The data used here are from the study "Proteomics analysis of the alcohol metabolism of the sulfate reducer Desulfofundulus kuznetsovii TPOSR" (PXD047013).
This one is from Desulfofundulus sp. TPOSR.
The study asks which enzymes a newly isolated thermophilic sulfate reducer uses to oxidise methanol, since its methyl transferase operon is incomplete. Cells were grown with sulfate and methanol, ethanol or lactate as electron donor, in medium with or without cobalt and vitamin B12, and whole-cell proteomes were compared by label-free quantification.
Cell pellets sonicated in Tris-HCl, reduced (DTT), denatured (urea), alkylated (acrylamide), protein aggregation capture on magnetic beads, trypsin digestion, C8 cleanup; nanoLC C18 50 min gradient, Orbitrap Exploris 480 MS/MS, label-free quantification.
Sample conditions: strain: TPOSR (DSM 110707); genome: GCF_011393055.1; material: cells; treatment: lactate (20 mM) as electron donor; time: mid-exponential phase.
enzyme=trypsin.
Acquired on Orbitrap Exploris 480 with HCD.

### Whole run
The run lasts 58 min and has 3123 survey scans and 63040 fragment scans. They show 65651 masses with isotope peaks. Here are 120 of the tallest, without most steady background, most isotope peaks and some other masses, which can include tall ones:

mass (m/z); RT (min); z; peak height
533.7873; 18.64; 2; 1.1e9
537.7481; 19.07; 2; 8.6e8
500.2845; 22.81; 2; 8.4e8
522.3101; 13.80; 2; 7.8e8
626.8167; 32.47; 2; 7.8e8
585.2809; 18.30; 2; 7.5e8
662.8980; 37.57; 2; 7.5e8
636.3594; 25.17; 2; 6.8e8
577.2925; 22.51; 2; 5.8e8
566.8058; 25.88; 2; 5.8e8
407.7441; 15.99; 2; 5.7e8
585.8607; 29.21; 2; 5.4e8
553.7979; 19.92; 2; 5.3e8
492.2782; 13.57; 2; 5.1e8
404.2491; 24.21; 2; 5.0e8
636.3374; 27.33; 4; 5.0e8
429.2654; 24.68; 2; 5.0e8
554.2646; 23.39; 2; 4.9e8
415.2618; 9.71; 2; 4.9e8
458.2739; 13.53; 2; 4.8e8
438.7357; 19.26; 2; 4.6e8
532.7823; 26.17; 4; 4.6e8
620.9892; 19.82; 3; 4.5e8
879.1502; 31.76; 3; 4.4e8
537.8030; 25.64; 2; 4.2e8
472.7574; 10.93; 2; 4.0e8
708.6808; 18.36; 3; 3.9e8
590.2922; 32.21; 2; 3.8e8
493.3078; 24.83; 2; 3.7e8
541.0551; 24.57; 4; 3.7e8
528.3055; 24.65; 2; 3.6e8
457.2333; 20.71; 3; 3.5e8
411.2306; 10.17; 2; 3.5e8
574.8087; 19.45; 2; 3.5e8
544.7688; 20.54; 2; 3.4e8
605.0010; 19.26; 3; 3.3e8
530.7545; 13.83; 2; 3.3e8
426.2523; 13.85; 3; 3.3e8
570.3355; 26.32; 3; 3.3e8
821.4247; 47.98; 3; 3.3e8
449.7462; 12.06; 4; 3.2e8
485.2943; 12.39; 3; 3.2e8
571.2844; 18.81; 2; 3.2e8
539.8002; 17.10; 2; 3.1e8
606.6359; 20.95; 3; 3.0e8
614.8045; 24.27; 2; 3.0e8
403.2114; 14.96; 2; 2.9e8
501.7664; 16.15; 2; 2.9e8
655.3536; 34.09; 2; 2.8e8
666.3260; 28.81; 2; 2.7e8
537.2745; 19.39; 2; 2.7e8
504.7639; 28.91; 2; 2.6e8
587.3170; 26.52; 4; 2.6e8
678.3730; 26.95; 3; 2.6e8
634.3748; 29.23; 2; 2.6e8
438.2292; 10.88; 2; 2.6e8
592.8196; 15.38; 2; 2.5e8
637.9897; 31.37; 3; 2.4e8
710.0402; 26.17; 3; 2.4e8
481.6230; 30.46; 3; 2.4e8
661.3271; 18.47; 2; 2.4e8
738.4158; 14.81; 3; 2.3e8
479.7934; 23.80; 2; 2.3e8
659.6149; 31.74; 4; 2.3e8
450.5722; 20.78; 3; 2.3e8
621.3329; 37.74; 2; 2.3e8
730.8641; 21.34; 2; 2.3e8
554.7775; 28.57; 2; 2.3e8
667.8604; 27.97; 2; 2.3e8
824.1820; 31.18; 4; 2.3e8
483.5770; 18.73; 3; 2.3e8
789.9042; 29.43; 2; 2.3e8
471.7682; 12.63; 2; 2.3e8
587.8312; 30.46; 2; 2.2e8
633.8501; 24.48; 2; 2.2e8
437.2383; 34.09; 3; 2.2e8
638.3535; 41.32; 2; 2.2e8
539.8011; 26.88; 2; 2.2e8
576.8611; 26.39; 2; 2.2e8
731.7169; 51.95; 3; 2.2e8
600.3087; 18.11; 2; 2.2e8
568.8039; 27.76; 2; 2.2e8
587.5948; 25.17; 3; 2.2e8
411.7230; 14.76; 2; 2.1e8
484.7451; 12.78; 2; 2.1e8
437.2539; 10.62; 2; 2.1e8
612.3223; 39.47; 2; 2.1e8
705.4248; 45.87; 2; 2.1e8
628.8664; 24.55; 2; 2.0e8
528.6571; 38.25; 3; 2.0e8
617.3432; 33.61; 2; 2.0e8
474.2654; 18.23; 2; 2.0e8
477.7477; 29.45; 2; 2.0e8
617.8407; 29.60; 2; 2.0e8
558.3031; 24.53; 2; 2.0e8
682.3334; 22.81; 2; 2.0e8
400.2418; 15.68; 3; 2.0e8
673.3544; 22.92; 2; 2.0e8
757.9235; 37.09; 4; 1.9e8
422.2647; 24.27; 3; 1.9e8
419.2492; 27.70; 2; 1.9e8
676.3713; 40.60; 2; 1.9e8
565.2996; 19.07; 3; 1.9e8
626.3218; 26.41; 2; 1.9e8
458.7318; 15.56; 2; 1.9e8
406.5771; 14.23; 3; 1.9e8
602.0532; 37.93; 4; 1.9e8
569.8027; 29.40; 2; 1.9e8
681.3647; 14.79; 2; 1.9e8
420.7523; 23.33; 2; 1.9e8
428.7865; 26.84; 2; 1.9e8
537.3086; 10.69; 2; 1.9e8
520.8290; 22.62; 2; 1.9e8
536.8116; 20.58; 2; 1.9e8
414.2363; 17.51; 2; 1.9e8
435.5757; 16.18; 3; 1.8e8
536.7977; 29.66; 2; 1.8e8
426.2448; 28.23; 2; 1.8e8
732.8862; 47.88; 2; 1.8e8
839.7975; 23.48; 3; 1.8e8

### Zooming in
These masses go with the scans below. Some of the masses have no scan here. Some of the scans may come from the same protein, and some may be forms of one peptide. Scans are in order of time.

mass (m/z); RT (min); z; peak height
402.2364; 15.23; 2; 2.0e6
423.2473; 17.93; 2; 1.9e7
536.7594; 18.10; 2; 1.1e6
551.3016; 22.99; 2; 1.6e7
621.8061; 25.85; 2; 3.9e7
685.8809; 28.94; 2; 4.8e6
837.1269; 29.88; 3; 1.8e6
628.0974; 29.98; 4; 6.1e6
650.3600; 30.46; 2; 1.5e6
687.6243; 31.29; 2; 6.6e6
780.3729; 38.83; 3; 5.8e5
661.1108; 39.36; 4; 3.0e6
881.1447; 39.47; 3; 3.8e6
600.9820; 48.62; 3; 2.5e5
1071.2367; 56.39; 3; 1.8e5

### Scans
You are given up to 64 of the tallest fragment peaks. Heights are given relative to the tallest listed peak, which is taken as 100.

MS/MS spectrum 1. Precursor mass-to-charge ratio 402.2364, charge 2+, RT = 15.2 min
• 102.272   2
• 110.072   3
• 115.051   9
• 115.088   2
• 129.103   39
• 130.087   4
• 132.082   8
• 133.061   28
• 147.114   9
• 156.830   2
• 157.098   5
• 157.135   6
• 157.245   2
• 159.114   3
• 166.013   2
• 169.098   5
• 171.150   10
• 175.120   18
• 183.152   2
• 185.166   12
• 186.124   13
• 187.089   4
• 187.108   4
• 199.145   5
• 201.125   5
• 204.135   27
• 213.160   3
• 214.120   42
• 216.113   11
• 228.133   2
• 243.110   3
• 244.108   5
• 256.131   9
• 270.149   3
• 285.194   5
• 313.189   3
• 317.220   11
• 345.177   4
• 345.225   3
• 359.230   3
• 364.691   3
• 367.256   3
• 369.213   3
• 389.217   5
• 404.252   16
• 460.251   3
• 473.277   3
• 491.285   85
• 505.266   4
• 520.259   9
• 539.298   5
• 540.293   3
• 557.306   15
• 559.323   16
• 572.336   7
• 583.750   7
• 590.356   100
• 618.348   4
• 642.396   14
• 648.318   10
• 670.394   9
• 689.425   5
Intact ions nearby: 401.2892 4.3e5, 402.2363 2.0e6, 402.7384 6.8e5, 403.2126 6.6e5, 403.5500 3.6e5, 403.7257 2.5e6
Plausible peptides: {"GGVVSSLGK": "confident, 99%"}
Source protein: CTP synthase (pyrG, A0A1M6KBS1, Desulfofundulus thermosubterraneus)
Assigned peaks: b2 at 115.051, y1-18 at 129.103, y1-17 at 130.087, y1 at 147.114, internal-GV at 157.098, internal-VV-28 at 171.150, a3 at 186.124, y2-17 at 187.108, internal-VV at 199.145, internal-SL at 201.125, y2 at 204.135, b3 at 214.120, a4 at 285.194, b4 at 313.189, y3 at 317.220, internal-SSLG at 345.177, y4 at 404.252, y5-18 at 473.277, y5 at 491.285, y6 at 590.356, y7 at 689.425

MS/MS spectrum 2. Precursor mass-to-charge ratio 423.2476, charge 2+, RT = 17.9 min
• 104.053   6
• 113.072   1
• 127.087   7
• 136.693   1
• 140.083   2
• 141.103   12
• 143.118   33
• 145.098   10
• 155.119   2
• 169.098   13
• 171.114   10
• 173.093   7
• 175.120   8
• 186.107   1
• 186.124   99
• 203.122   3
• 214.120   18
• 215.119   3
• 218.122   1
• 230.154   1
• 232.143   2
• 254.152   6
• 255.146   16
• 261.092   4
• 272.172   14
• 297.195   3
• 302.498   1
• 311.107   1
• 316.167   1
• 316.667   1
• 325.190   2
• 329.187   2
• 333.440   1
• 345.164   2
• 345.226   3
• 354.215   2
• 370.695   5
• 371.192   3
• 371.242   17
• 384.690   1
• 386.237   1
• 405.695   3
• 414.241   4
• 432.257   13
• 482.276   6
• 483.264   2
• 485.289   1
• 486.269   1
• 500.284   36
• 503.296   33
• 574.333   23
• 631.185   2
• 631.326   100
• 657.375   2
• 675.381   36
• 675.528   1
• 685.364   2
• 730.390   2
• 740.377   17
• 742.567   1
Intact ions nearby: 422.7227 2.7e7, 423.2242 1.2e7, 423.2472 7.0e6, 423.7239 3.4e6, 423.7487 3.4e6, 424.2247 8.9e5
Plausible peptides: {"GITAASLGR": "confident, 99%"}
Source protein: CTP synthase (pyrG, A0A1M6KBS1, Desulfofundulus thermosubterraneus)
Assigned peaks: a2 at 143.118, b2 at 171.114, y1 at 175.120, y2 at 232.143, b3-18 at 254.152, b4-18 at 325.190, y7-18^2+ at 329.187, y3 at 345.226, b5 at 414.241, y4 at 432.257, y5-18 at 485.289, y5-17 at 486.269, y5 at 503.296, y6 at 574.333, y7-18 at 657.375, y7 at 675.381

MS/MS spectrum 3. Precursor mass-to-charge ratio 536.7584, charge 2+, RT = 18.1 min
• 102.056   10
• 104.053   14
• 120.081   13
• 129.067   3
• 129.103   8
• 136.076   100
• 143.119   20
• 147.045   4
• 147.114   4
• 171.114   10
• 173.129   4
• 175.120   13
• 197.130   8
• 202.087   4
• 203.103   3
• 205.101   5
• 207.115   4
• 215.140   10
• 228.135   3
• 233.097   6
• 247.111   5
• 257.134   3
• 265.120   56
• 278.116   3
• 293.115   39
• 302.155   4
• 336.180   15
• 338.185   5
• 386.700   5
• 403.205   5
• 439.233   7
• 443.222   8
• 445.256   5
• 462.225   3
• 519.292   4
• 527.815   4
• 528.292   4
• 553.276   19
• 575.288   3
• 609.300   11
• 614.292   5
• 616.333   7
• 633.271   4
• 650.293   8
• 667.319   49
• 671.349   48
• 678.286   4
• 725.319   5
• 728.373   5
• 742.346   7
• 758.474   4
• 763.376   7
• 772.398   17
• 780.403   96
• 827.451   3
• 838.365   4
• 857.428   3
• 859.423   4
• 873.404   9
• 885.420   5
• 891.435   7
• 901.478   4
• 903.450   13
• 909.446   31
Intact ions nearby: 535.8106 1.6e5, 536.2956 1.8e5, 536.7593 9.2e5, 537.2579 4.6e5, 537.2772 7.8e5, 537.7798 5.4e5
Plausible peptides: {"YELNNTYR": "confident, 99%"}
Source protein: CTP synthase (pyrG, A0A1M6KBS1, Desulfofundulus thermosubterraneus)
Assigned peaks: imm. E at 102.056, imm. Y at 136.076, y1 at 175.120, internal-LN at 228.135, a2 at 265.120, b2 at 293.115, y2 at 338.185, y3 at 439.233, y4 at 553.276, y5-17 at 650.293, y5 at 667.319, y6-17 at 763.376, y6 at 780.403, y7-18 at 891.435, y7 at 909.446
Likely co-fragmented peptide: GLMTPEQAAR, charge 2, m/z 537.28; its peaks: b2 at 171.114, b3 at 302.155, b4 at 403.205, y4 at 445.256, y6 at 671.349, y7 at 772.398

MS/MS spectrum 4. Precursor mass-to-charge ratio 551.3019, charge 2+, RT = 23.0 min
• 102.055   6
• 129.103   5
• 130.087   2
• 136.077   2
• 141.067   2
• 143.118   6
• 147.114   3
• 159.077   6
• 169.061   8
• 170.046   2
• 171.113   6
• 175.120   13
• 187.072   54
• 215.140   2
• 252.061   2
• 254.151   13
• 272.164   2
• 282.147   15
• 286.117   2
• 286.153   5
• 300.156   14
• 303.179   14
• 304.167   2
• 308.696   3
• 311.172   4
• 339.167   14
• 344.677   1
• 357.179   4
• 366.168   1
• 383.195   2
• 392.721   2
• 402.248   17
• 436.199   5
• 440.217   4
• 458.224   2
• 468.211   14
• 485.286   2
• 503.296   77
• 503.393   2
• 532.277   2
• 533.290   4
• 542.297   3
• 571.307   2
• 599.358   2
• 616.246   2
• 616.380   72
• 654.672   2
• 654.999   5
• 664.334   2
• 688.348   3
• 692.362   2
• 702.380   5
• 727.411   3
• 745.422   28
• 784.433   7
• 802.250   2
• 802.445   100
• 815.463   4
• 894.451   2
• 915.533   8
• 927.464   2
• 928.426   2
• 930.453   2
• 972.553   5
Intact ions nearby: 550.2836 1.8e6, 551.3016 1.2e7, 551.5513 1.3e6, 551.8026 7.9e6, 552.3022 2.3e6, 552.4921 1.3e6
Plausible peptides: {"EGLGEITVQR": "confident, 99%"}
Source protein: CTP synthase (pyrG, A0A1M6KBS1, Desulfofundulus thermosubterraneus)
Assigned peaks: a1 at 102.055, internal-GL-28 at 143.118, a2 at 159.077, b2-18 at 169.061, internal-GL at 171.113, y1 at 175.120, b2 at 187.072, internal-IT at 215.140, a3 at 272.164, b3-18 at 282.147, y2-17 at 286.153, b3 at 300.156, y2 at 303.179, y5^2+ at 308.696, b4-18 at 339.167, b4 at 357.179, y7-18^2+ at 392.721, y3 at 402.248, b5-18 at 468.211, y4-18 at 485.286, y4 at 503.296, p-18^2+ at 542.297, y5-17 at 599.358, y5 at 616.380, y6-18 at 727.411, y6 at 745.422, y7-18 at 784.433, y7 at 802.445, y8 at 915.533, y9 at 972.553

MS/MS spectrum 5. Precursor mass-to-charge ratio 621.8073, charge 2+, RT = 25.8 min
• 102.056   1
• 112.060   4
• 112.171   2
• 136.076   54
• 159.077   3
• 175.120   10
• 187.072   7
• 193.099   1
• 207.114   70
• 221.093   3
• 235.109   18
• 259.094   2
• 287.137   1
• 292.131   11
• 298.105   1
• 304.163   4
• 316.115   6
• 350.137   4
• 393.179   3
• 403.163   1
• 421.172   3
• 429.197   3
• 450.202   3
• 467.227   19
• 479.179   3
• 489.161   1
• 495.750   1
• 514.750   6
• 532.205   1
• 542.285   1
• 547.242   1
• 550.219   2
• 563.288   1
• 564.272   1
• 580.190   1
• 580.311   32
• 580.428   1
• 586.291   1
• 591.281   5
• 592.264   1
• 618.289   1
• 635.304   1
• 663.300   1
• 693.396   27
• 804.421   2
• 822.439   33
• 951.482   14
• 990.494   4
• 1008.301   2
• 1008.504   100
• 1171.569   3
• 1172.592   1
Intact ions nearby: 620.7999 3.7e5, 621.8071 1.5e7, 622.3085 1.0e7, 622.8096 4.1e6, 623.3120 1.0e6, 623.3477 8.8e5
Plausible peptides: {"AYGEEIIYER": "confident, 99%"}
Source protein: CTP synthase (pyrG, A0A1M6KBS1, Desulfofundulus thermosubterraneus)
Assigned peaks: imm. E at 102.056, imm. Y at 136.076, internal-GE-28 at 159.077, y1 at 175.120, internal-GE at 187.072, internal-YG-28 at 193.099, a2 at 207.114, internal-YG at 221.093, b2 at 235.109, internal-EE at 259.094, y2-17 at 287.137, b3 at 292.131, internal-GEE-18 at 298.105, y2 at 304.163, internal-GEE at 316.115, internal-YGE at 350.137, a4 at 393.179, b4-18 at 403.163, b4 at 421.172, internal-GEEI at 429.197, y3-17 at 450.202, y3 at 467.227, internal-YGEE at 479.179, y8-18^2+ at 495.750, b5-18 at 532.205, b5 at 550.219, y4-17 at 563.288, y4 at 580.311, y9^2+ at 586.291, a6 at 635.304, b6 at 663.300, y5 at 693.396, y6-18 at 804.421, y6 at 822.439, y7 at 951.482, y8-18 at 990.494, y8 at 1008.504, y9 at 1171.569

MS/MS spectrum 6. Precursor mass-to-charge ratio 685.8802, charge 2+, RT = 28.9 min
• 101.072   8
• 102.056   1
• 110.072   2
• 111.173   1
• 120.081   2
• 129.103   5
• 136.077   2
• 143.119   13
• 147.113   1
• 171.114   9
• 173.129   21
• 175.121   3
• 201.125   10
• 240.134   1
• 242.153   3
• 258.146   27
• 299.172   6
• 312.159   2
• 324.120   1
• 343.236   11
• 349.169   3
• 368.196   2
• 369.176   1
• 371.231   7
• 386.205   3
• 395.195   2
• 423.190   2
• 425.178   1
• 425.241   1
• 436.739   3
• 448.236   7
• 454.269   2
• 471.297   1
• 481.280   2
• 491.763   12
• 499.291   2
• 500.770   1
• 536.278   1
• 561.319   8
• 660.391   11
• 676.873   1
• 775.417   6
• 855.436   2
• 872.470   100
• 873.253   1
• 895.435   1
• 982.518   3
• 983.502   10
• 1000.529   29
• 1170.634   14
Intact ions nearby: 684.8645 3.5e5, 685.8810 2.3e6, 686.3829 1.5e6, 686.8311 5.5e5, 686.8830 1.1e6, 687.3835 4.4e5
Plausible peptides: {"SIGIQPDVIVC(pam)R": "confident, 99%"}
Source protein: CTP synthase (pyrG, A0A1M6KBS1, Desulfofundulus thermosubterraneus)
Assigned peaks: imm. Q at 101.072, internal-IG-28 at 143.119, internal-IG at 171.114, a2 at 173.129, y1 at 175.121, b2 at 201.125, b3-18 at 240.134, internal-IQ at 242.153, b3 at 258.146, internal-GIQ at 299.172, internal-PDV at 312.159, a4 at 343.236, y2 at 349.169, b4 at 371.231, internal-PDVI at 425.241, y7^2+ at 436.739, y3 at 448.236, a5 at 471.297, b5-18 at 481.280, y8-18^2+ at 491.763, b5 at 499.291, y8^2+ at 500.770, y4 at 561.319, y5 at 660.391, p-18^2+ at 676.873, y6 at 775.417, y7-17 at 855.436, y7 at 872.470, y8-18 at 982.518, y8-17 at 983.502, y8 at 1000.529, y10 at 1170.634

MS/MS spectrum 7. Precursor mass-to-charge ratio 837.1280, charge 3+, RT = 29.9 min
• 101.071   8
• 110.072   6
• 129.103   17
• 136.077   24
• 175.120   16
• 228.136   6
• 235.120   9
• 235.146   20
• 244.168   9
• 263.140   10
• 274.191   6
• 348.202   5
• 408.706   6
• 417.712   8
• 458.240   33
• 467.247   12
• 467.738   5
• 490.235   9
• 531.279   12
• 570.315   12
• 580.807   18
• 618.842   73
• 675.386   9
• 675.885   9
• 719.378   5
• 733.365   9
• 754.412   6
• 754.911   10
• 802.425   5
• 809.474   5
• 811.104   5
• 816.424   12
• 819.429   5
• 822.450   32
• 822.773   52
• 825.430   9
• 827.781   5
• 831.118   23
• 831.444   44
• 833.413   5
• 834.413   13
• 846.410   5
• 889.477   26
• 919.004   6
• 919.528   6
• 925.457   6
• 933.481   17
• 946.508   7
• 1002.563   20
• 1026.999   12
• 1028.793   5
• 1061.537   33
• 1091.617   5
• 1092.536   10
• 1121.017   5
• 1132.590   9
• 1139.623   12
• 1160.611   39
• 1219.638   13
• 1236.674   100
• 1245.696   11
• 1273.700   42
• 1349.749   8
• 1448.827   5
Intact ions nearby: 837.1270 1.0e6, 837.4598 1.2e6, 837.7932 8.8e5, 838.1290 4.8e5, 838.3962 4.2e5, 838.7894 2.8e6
Plausible peptides: {"RGDYLGATVQVIPHITNEIKER": "probable, 90%"}
Source protein: CTP synthase (pyrG, A0A1M6KBS1, Desulfofundulus thermosubterraneus)
Assigned peaks: imm. Q at 101.071, imm. H at 110.072, imm. Y at 136.077, y1 at 175.120, internal-VQ at 228.136, internal-PH at 235.120, internal-IPH at 348.202, b8-18^2+ at 408.706, b8^2+ at 417.712, b9-18^2+ at 458.240, b9^2+ at 467.247, b10^2+ at 531.279, y9^2+ at 570.315, b11^2+ at 580.807, y10^2+ at 618.842, y11^2+ at 675.386, y11^2+ isotope at 675.885, b7 at 733.365, b14^2+ at 754.412, b14^2+ isotope at 754.911, p-18^3+ at 831.118, p-17^3+ at 831.444, b8 at 834.413, y7 at 889.477, b9 at 933.481, y8 at 1002.563, b10 at 1061.537, y9 at 1139.623, b11 at 1160.611, y10-17 at 1219.638, y10 at 1236.674, a12 at 1245.696, b12 at 1273.700, y11 at 1349.749, y12 at 1448.827

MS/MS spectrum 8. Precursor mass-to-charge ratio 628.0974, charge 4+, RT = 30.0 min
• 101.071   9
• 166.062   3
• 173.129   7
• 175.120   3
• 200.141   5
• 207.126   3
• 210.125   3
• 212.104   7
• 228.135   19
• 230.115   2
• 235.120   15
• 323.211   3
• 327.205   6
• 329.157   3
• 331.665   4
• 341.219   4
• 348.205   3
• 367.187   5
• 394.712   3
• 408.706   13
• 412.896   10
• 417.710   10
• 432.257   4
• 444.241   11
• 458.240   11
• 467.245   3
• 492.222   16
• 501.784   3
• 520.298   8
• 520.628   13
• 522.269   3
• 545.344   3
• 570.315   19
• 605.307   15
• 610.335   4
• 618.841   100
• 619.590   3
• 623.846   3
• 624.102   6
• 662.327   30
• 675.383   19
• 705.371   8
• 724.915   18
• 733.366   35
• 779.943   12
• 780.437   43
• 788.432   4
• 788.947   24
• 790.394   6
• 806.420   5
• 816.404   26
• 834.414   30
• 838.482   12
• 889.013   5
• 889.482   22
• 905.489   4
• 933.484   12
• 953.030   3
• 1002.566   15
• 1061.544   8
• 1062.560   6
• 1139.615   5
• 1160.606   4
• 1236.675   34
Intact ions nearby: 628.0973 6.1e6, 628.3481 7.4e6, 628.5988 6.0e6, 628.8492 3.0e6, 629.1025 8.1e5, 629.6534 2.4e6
Same neutral mass as scan 7, in a different charge state and at about the same time. Recurring here: that scan's y1, y7, y8, y9, y9^2+, y10, y10^2+ and y11^2+.
Plausible peptides: {"RGDYLGATVQVIPHITNEIKER": "confident, 99%"}
Source protein: CTP synthase (pyrG, A0A1M6KBS1, Desulfofundulus thermosubterraneus)
Assigned peaks: imm. Q at 101.071, y1 at 175.120, internal-VQ-28 at 200.141, internal-PH-28 at 207.126, internal-GAT-18 at 212.104, internal-VQ at 228.135, internal-GAT at 230.115, internal-PH at 235.120, internal-VQV at 327.205, b3 at 329.157, b6^2+ at 331.665, internal-QVI at 341.219, internal-IPH at 348.205, b7^2+ at 367.187, b8-18^2+ at 408.706, y10^3+ at 412.896, b8^2+ at 417.710, y3 at 432.257, b9-18^2+ at 458.240, b9^2+ at 467.245, b4 at 492.222, y8^2+ at 501.784, b10-18^2+ at 522.269, y4 at 545.344, y9^2+ at 570.315, b5 at 605.307, y10^2+ at 618.841, p-17^4+ at 623.846, p-17^4+ isotope at 624.102, b6 at 662.327, y11^2+ at 675.383, a7 at 705.371, y12^2+ at 724.915, b7 at 733.366, y13-18^2+ at 779.943, y13-17^2+ at 780.437, y6 at 788.432, y13^2+ at 788.947, a8 at 806.420, b8-18 at 816.404, b8 at 834.414, y14^2+ at 838.482, y15^2+ at 889.013, y7 at 889.482, a9 at 905.489, b9 at 933.484, y17^2+ at 953.030, y8 at 1002.566, b10 at 1061.544, y9 at 1139.615, b11 at 1160.606, y10 at 1236.675

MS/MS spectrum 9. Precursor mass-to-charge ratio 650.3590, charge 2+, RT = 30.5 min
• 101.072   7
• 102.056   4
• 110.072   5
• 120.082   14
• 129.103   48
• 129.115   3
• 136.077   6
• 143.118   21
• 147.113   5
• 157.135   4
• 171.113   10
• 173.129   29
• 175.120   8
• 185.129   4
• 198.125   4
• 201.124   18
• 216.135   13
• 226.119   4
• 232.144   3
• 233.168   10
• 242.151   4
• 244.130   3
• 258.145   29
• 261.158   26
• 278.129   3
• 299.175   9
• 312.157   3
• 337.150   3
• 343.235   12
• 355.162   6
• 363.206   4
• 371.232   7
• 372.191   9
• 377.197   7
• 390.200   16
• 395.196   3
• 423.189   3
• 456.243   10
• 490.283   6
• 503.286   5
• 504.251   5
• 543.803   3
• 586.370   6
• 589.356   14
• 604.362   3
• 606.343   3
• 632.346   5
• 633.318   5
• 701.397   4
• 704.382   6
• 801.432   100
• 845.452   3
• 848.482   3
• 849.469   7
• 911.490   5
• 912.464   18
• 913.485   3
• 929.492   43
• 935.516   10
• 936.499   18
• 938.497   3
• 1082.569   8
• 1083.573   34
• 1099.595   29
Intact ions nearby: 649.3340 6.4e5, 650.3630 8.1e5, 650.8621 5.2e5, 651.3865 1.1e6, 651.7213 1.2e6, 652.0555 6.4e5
Relative to scan 6, the neutral mass is about 71.04 Da lighter. Recurring here: that scan's b2, b3, b4 and y1. Shifted by that mass: scan 6's y2 to 278.129, y3 to 377.197, y4 to 490.283, y5 to 589.356, y6 to 704.382.
Plausible peptides: {"SIGIQPDVIVCR": "confident, 99%"}
Source protein: CTP synthase (pyrG, A0A1M6KBS1, Desulfofundulus thermosubterraneus)
Assigned peaks: imm. Q at 101.072, imm. R at 129.115, internal-IG-28 at 143.118, internal-IG at 171.113, a2 at 173.129, y1 at 175.120, internal-QP-28 at 198.125, b2 at 201.124, internal-QP at 226.119, internal-IQ at 242.151, b3 at 258.145, y2 at 278.129, internal-GIQ at 299.175, internal-PDV at 312.157, a4 at 343.235, b4 at 371.232, y3 at 377.197, y8-18^2+ at 456.243, y4 at 490.283, y5 at 589.356, y6 at 704.382, y7 at 801.432, y8-18 at 911.490, y8-17 at 912.464, y8 at 929.492, y10-17 at 1082.569, y10 at 1099.595

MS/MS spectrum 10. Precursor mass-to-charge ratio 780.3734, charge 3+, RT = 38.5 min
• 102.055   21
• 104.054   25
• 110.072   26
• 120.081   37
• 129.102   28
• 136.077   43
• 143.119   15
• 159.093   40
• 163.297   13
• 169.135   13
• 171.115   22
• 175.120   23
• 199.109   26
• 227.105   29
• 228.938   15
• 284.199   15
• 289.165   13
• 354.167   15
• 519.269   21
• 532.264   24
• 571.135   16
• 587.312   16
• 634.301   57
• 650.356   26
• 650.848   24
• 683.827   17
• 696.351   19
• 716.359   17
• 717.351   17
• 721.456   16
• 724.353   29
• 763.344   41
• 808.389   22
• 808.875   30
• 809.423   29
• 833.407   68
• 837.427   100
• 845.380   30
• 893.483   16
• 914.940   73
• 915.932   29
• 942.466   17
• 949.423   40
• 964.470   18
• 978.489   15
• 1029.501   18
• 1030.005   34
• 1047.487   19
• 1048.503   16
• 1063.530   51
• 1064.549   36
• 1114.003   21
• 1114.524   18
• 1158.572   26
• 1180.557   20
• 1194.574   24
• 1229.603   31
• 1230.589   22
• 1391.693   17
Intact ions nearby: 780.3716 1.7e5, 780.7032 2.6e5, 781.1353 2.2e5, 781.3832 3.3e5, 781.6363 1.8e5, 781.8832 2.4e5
Plausible peptides: {"LGLEC(pam)HPPELTEWEDMVNR": "probable, 90%"}
Source protein: CTP synthase (pyrG, A0A1M6KBS1, Desulfofundulus thermosubterraneus)
Assigned peaks: imm. E at 102.055, imm. M at 104.054, imm. H at 110.072, a2 at 143.119, imm. W at 159.093, b2 at 171.115, y1 at 175.120, b3 at 284.199, y2 at 289.165, y4 at 519.269, y5 at 634.301, a6 at 696.351, b6 at 724.353, y6 at 763.344, y13^2+ at 808.389, y7 at 949.423, b9-18 at 1029.501, b9 at 1047.487

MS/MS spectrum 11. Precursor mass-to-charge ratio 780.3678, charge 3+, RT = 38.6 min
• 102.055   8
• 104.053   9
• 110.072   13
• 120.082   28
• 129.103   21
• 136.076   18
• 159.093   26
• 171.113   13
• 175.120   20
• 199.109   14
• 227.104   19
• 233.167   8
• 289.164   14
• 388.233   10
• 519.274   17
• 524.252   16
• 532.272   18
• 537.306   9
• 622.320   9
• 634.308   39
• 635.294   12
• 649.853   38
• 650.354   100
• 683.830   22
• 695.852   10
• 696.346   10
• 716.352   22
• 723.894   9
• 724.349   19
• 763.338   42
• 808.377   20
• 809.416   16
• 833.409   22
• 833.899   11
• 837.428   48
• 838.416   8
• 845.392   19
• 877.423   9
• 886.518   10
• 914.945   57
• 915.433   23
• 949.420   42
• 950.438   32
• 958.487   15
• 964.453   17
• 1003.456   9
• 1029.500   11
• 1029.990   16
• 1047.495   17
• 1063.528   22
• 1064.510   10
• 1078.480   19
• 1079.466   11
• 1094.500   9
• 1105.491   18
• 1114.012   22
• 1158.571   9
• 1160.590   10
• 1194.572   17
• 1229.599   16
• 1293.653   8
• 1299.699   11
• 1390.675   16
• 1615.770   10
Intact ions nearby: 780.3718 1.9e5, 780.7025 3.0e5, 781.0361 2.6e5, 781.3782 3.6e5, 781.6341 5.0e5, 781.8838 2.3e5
The same precursor as scan 10 and at about the same time. Recurring here: that scan's b9, y1, y2, y4, y5, y6, y7 and y13^2+.
Plausible peptides: {"LGLEC(pam)HPPELTEWEDMVNR": "confident, 99%"}
Source protein: CTP synthase (pyrG, A0A1M6KBS1, Desulfofundulus thermosubterraneus)
Assigned peaks: imm. E at 102.055, imm. M at 104.053, imm. H at 110.072, imm. W at 159.093, b2 at 171.113, y1 at 175.120, y2 at 289.164, y3 at 388.233, y4 at 519.274, b9^2+ at 524.252, b11-18^2+ at 622.320, y5 at 634.308, b12^2+ at 695.852, b6 at 724.349, y6 at 763.338, y13^2+ at 808.377, y7 at 949.420, b9-18 at 1029.500, b9 at 1047.495, y8 at 1078.480, b10 at 1160.590, b12 at 1390.675, y13 at 1615.770

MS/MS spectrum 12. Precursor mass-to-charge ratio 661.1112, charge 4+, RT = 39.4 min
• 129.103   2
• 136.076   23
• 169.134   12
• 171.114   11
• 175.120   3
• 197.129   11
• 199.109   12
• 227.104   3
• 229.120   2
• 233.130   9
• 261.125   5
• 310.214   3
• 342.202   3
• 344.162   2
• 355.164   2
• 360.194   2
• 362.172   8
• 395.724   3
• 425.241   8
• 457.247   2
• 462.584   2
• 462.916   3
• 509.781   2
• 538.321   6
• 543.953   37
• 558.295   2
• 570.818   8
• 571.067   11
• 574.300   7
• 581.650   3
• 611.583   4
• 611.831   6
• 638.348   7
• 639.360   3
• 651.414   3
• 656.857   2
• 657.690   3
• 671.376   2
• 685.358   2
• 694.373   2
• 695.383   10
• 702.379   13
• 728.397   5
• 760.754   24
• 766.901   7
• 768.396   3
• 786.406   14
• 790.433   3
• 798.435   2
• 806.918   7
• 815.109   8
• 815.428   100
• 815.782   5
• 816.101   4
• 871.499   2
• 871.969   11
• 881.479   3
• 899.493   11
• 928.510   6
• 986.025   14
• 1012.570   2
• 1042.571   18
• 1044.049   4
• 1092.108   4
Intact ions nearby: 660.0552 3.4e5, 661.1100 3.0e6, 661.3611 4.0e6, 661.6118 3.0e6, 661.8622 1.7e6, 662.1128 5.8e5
Plausible peptides: {"TPYPVIDLLPEQKELDRLGGTMR": "confident, 99%"}
Source protein: CTP synthase (pyrG, A0A1M6KBS1, Desulfofundulus thermosubterraneus)
Assigned peaks: imm. Y at 136.076, internal-PV-28 at 169.134, a2 at 171.114, y1 at 175.120, internal-PV at 197.129, b2 at 199.109, internal-PE at 227.104, internal-ID at 229.120, internal-PY-28 at 233.130, internal-PY at 261.125, internal-PVI at 310.214, internal-IDL at 342.202, b3-18 at 344.162, internal-PEQ at 355.164, internal-YPV at 360.194, b3 at 362.172, y7^2+ at 395.724, internal-PVID at 425.241, internal-PYPV at 457.247, y9^2+ at 509.781, y14^3+ at 543.953, b5 at 558.295, y20^4+ at 570.818, y20^4+ isotope at 571.067, y10^2+ at 574.300, y15^3+ at 581.650, y21^4+ at 611.583, y21^4+ isotope at 611.831, y11^2+ at 638.348, internal-PVIDLL at 651.414, p-17^4+ at 656.857, y17^3+ at 657.690, b6 at 671.376, internal-PYPVID at 685.358, y18^3+ at 695.383, y12^2+ at 702.379, y19^3+ at 728.397, y20^3+ at 760.754, y13^2+ at 766.901, b7-18 at 768.396, b7 at 786.406, y7 at 790.433, y14-17^2+ at 806.918, y21^3+ at 815.109, y14^2+ at 815.428, a8 at 871.499, y15^2+ at 871.969, b8-18 at 881.479, b8 at 899.493, y16^2+ at 928.510, y17^2+ at 986.025, b9 at 1012.570, y18^2+ at 1042.571, y19^2+ at 1092.108

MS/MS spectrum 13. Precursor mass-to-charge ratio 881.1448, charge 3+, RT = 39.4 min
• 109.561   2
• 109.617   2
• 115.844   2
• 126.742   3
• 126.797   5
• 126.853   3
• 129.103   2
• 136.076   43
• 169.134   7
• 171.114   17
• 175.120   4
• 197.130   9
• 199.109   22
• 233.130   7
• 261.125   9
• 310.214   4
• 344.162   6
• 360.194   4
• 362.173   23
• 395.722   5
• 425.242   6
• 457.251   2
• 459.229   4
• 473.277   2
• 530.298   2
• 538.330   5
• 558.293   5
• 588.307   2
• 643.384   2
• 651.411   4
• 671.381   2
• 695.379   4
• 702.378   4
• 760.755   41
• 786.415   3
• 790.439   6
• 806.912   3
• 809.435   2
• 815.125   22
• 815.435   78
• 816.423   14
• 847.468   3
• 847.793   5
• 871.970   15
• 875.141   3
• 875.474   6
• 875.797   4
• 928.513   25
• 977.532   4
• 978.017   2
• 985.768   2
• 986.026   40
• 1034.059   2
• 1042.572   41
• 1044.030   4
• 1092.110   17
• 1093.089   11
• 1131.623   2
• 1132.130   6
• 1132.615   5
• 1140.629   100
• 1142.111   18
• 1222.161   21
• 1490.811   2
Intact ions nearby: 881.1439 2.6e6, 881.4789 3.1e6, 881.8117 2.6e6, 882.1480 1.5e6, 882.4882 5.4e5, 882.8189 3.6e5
The same neutral mass as scan 12, at another charge and at about the same time. Recurring here: scan 12's y12^2+, y14^2+, y15^2+, y16^2+, y17^2+, y18^2+, y19^2+ and y20^3+.
Plausible peptides: {"TPYPVIDLLPEQKELDRLGGTMR": "confident, 99%"}
Source protein: CTP synthase (pyrG, A0A1M6KBS1, Desulfofundulus thermosubterraneus)
Assigned peaks: imm. Y at 136.076, internal-PV-28 at 169.134, a2 at 171.114, y1 at 175.120, internal-PV at 197.130, b2 at 199.109, internal-PY-28 at 233.130, internal-PY at 261.125, internal-PVI at 310.214, b3-18 at 344.162, internal-YPV at 360.194, b3 at 362.173, y7^2+ at 395.722, internal-PVID at 425.242, internal-PYPV at 457.251, b4 at 459.229, internal-YPVI at 473.277, a5 at 530.298, internal-PVIDL at 538.330, b5 at 558.293, a6 at 643.384, internal-PVIDLL at 651.411, b6 at 671.381, y12^2+ at 702.378, y20^3+ at 760.755, b7 at 786.415, y7 at 790.439, y14-17^2+ at 806.912, y14^2+ at 815.435, y15^2+ at 871.970, p-18^3+ at 875.141, p-17^3+ at 875.474, y16^2+ at 928.513, y17^2+ at 986.026, y18-17^2+ at 1034.059, y18^2+ at 1042.572, y19^2+ at 1092.110, y20-18^2+ at 1131.623, y20-17^2+ at 1132.130, y20^2+ at 1140.629, y21^2+ at 1222.161

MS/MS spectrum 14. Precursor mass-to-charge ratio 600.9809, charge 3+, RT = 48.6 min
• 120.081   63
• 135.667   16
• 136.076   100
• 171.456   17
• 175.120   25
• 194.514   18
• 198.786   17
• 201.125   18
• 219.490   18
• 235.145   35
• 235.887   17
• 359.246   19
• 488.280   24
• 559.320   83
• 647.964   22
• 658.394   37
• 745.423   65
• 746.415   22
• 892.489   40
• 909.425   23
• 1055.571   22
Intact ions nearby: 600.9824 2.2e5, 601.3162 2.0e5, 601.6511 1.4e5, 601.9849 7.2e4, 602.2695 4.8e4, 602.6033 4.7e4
Plausible peptides: {"YVSLPDAYFSVAEALR": "confident, 99%"}
Source protein: CTP synthase (pyrG, A0A1M6KBS1, Desulfofundulus thermosubterraneus)
Assigned peaks: imm. F at 120.081, imm. Y at 136.076, y1 at 175.120, internal-SL at 201.125, a2 at 235.145, y3 at 359.246, y4 at 488.280, y5 at 559.320, y6 at 658.394, y7 at 745.423, y8 at 892.489, b8 at 909.425, y9 at 1055.571

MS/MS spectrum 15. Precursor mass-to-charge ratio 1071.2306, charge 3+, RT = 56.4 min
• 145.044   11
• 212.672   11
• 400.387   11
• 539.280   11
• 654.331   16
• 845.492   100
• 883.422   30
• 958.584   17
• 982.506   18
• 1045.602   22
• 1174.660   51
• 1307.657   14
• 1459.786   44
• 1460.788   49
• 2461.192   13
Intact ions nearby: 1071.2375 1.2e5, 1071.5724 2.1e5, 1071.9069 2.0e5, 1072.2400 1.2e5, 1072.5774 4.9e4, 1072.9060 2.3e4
Plausible peptides: {"VAAESNPDVVITEIGGTVGDIESLPFLEAIR": "possible, 60%", "something unlisted": "possible, 40%"}
Source protein: CTP synthase (pyrG, A0A1M6KBS1, Desulfofundulus thermosubterraneus), if the peptide is right
Assigned peaks: y7 at 845.492, b9 at 883.422, y8 at 958.584, b10 at 982.506, y9 at 1045.602, y10 at 1174.660, b13-18 at 1307.657, y13 at 1459.786, y13 isotope at 1460.788

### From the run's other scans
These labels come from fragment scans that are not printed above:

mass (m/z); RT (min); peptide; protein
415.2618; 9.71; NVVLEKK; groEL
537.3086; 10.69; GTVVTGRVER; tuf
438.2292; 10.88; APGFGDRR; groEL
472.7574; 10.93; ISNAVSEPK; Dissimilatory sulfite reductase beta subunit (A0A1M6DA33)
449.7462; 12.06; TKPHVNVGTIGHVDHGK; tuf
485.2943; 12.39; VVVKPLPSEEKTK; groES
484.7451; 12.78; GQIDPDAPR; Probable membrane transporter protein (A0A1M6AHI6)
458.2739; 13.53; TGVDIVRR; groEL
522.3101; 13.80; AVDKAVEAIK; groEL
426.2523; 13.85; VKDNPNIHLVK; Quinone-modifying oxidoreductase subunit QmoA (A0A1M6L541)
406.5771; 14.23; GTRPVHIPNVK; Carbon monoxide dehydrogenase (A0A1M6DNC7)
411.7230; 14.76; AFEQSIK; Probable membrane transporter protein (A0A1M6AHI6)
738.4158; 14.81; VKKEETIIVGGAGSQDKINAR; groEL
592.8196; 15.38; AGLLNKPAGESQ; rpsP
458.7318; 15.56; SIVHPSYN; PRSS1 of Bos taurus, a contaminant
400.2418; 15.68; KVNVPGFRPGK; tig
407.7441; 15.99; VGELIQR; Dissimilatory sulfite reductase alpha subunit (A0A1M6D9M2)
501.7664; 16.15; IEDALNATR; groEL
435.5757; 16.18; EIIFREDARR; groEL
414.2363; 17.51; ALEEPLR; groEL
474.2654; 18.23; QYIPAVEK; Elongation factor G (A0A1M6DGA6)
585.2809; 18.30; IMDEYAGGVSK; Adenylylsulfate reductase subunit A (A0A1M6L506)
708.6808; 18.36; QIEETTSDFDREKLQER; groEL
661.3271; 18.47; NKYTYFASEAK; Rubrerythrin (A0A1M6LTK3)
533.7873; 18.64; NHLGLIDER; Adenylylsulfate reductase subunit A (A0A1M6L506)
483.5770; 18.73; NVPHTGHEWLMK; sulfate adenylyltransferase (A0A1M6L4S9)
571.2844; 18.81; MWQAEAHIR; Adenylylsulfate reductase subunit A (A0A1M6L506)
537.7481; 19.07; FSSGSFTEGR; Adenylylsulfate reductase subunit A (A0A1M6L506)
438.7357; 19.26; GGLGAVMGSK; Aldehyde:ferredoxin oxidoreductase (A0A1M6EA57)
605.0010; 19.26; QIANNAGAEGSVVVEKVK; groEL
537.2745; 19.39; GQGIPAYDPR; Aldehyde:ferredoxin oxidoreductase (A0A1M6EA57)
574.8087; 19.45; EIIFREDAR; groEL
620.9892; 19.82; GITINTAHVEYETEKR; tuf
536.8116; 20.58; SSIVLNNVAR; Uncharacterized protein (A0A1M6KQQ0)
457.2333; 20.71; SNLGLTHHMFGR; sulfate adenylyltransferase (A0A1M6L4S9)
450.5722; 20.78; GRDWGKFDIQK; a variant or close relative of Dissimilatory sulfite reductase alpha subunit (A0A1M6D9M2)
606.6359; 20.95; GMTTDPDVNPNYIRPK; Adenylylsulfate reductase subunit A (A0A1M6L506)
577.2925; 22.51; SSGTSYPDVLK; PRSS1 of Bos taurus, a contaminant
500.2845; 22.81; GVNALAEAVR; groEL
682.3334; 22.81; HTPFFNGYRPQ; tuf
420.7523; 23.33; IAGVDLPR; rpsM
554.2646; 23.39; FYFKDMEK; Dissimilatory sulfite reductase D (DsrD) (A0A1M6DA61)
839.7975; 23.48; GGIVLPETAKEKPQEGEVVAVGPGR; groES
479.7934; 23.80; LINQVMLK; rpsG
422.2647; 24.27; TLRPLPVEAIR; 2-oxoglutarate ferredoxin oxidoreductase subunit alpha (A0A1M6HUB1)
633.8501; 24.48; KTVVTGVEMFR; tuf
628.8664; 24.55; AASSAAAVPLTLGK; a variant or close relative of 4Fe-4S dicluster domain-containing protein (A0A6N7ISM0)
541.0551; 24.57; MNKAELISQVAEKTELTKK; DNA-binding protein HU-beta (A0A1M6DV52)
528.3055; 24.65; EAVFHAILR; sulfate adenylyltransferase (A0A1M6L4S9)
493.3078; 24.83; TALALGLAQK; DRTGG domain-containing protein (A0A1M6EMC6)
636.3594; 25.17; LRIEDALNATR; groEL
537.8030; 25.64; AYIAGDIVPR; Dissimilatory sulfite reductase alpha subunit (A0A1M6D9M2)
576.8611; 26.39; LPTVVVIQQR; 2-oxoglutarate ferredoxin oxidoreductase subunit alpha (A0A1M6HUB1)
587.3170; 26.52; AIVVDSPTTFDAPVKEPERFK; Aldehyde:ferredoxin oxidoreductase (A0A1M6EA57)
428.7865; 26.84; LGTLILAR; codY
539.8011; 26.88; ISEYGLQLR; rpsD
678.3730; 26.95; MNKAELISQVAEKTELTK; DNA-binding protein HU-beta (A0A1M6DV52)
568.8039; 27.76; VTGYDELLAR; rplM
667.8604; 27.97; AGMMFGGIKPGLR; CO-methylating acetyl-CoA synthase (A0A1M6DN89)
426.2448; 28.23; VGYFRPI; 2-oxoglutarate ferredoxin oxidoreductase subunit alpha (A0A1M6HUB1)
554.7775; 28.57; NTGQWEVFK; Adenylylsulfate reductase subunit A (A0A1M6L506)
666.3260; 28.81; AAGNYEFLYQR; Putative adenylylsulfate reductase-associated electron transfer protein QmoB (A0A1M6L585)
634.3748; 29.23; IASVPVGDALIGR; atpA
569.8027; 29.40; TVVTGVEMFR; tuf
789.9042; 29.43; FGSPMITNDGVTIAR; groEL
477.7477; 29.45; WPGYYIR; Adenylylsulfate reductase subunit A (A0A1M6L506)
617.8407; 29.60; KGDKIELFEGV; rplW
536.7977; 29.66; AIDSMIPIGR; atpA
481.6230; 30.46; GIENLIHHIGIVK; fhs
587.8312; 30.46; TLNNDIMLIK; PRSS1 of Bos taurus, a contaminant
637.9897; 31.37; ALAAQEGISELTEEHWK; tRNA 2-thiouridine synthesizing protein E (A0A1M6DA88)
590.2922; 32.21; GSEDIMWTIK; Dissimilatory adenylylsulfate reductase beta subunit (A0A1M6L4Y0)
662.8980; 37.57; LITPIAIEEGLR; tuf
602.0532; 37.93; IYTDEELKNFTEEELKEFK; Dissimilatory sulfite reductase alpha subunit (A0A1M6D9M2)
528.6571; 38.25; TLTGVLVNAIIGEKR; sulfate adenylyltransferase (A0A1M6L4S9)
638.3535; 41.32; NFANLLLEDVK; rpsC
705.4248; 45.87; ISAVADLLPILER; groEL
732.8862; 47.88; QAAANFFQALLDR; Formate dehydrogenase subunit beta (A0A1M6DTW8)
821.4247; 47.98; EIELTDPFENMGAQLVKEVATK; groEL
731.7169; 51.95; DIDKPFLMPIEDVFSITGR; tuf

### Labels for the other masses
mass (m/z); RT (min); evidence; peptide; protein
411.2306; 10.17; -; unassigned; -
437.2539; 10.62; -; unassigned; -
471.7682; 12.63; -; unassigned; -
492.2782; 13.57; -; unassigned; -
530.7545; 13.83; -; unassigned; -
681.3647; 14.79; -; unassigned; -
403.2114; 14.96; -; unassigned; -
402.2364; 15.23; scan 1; GGVVSSLGK; pyrG
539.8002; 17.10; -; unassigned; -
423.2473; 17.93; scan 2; GITAASLGR; pyrG
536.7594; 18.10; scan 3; YELNNTYR; pyrG
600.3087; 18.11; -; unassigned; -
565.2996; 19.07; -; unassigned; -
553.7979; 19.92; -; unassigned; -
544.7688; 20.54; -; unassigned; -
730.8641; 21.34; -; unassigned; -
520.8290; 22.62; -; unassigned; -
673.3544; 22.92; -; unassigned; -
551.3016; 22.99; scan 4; EGLGEITVQR; pyrG
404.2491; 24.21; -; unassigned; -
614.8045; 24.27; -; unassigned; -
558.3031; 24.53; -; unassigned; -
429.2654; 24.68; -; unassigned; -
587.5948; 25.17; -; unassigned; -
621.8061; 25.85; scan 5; AYGEEIIYER; pyrG
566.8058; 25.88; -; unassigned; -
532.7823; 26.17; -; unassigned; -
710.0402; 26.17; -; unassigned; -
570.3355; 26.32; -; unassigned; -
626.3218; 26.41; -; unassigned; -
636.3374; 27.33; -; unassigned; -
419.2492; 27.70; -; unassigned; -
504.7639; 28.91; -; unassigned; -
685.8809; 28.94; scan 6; SIGIQPDVIVC(pam)R; pyrG
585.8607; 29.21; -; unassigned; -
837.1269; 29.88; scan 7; RGDYLGATVQVIPHITNEIKER; pyrG
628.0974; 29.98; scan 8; RGDYLGATVQVIPHITNEIKER; pyrG
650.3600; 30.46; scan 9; SIGIQPDVIVCR; pyrG
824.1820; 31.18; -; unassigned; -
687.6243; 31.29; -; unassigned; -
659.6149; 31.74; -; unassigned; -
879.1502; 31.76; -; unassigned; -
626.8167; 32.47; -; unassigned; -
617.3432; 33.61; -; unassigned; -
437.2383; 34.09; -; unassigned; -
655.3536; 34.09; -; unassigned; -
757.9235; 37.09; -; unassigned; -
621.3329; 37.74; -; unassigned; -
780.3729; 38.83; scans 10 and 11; LGLEC(pam)HPPELTEWEDMVNR; pyrG
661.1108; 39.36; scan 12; TPYPVIDLLPEQKELDRLGGTMR; pyrG
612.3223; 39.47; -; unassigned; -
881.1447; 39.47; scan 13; TPYPVIDLLPEQKELDRLGGTMR; pyrG
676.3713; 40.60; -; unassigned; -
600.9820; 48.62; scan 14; YVSLPDAYFSVAEALR; pyrG
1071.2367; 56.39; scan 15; VAAESNPDVVITEIGGTVGDIESLPFLEAIR (uncertain); pyrG, if the peptide is right

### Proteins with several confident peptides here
- Scans 1, 2, 3, 4, 5, 6, 7, 8, 9, 10, 11, 12, 13 and 14: 10 peptides of CTP synthase (pyrG, A0A1M6KBS1, Desulfofundulus thermosubterraneus). These scans cover residues 9-26, 104-125, 201-212, 255-283, 299-314, 410-432, 449-458 and 463-470 of its 536 residues. Scan 15 may belong here too.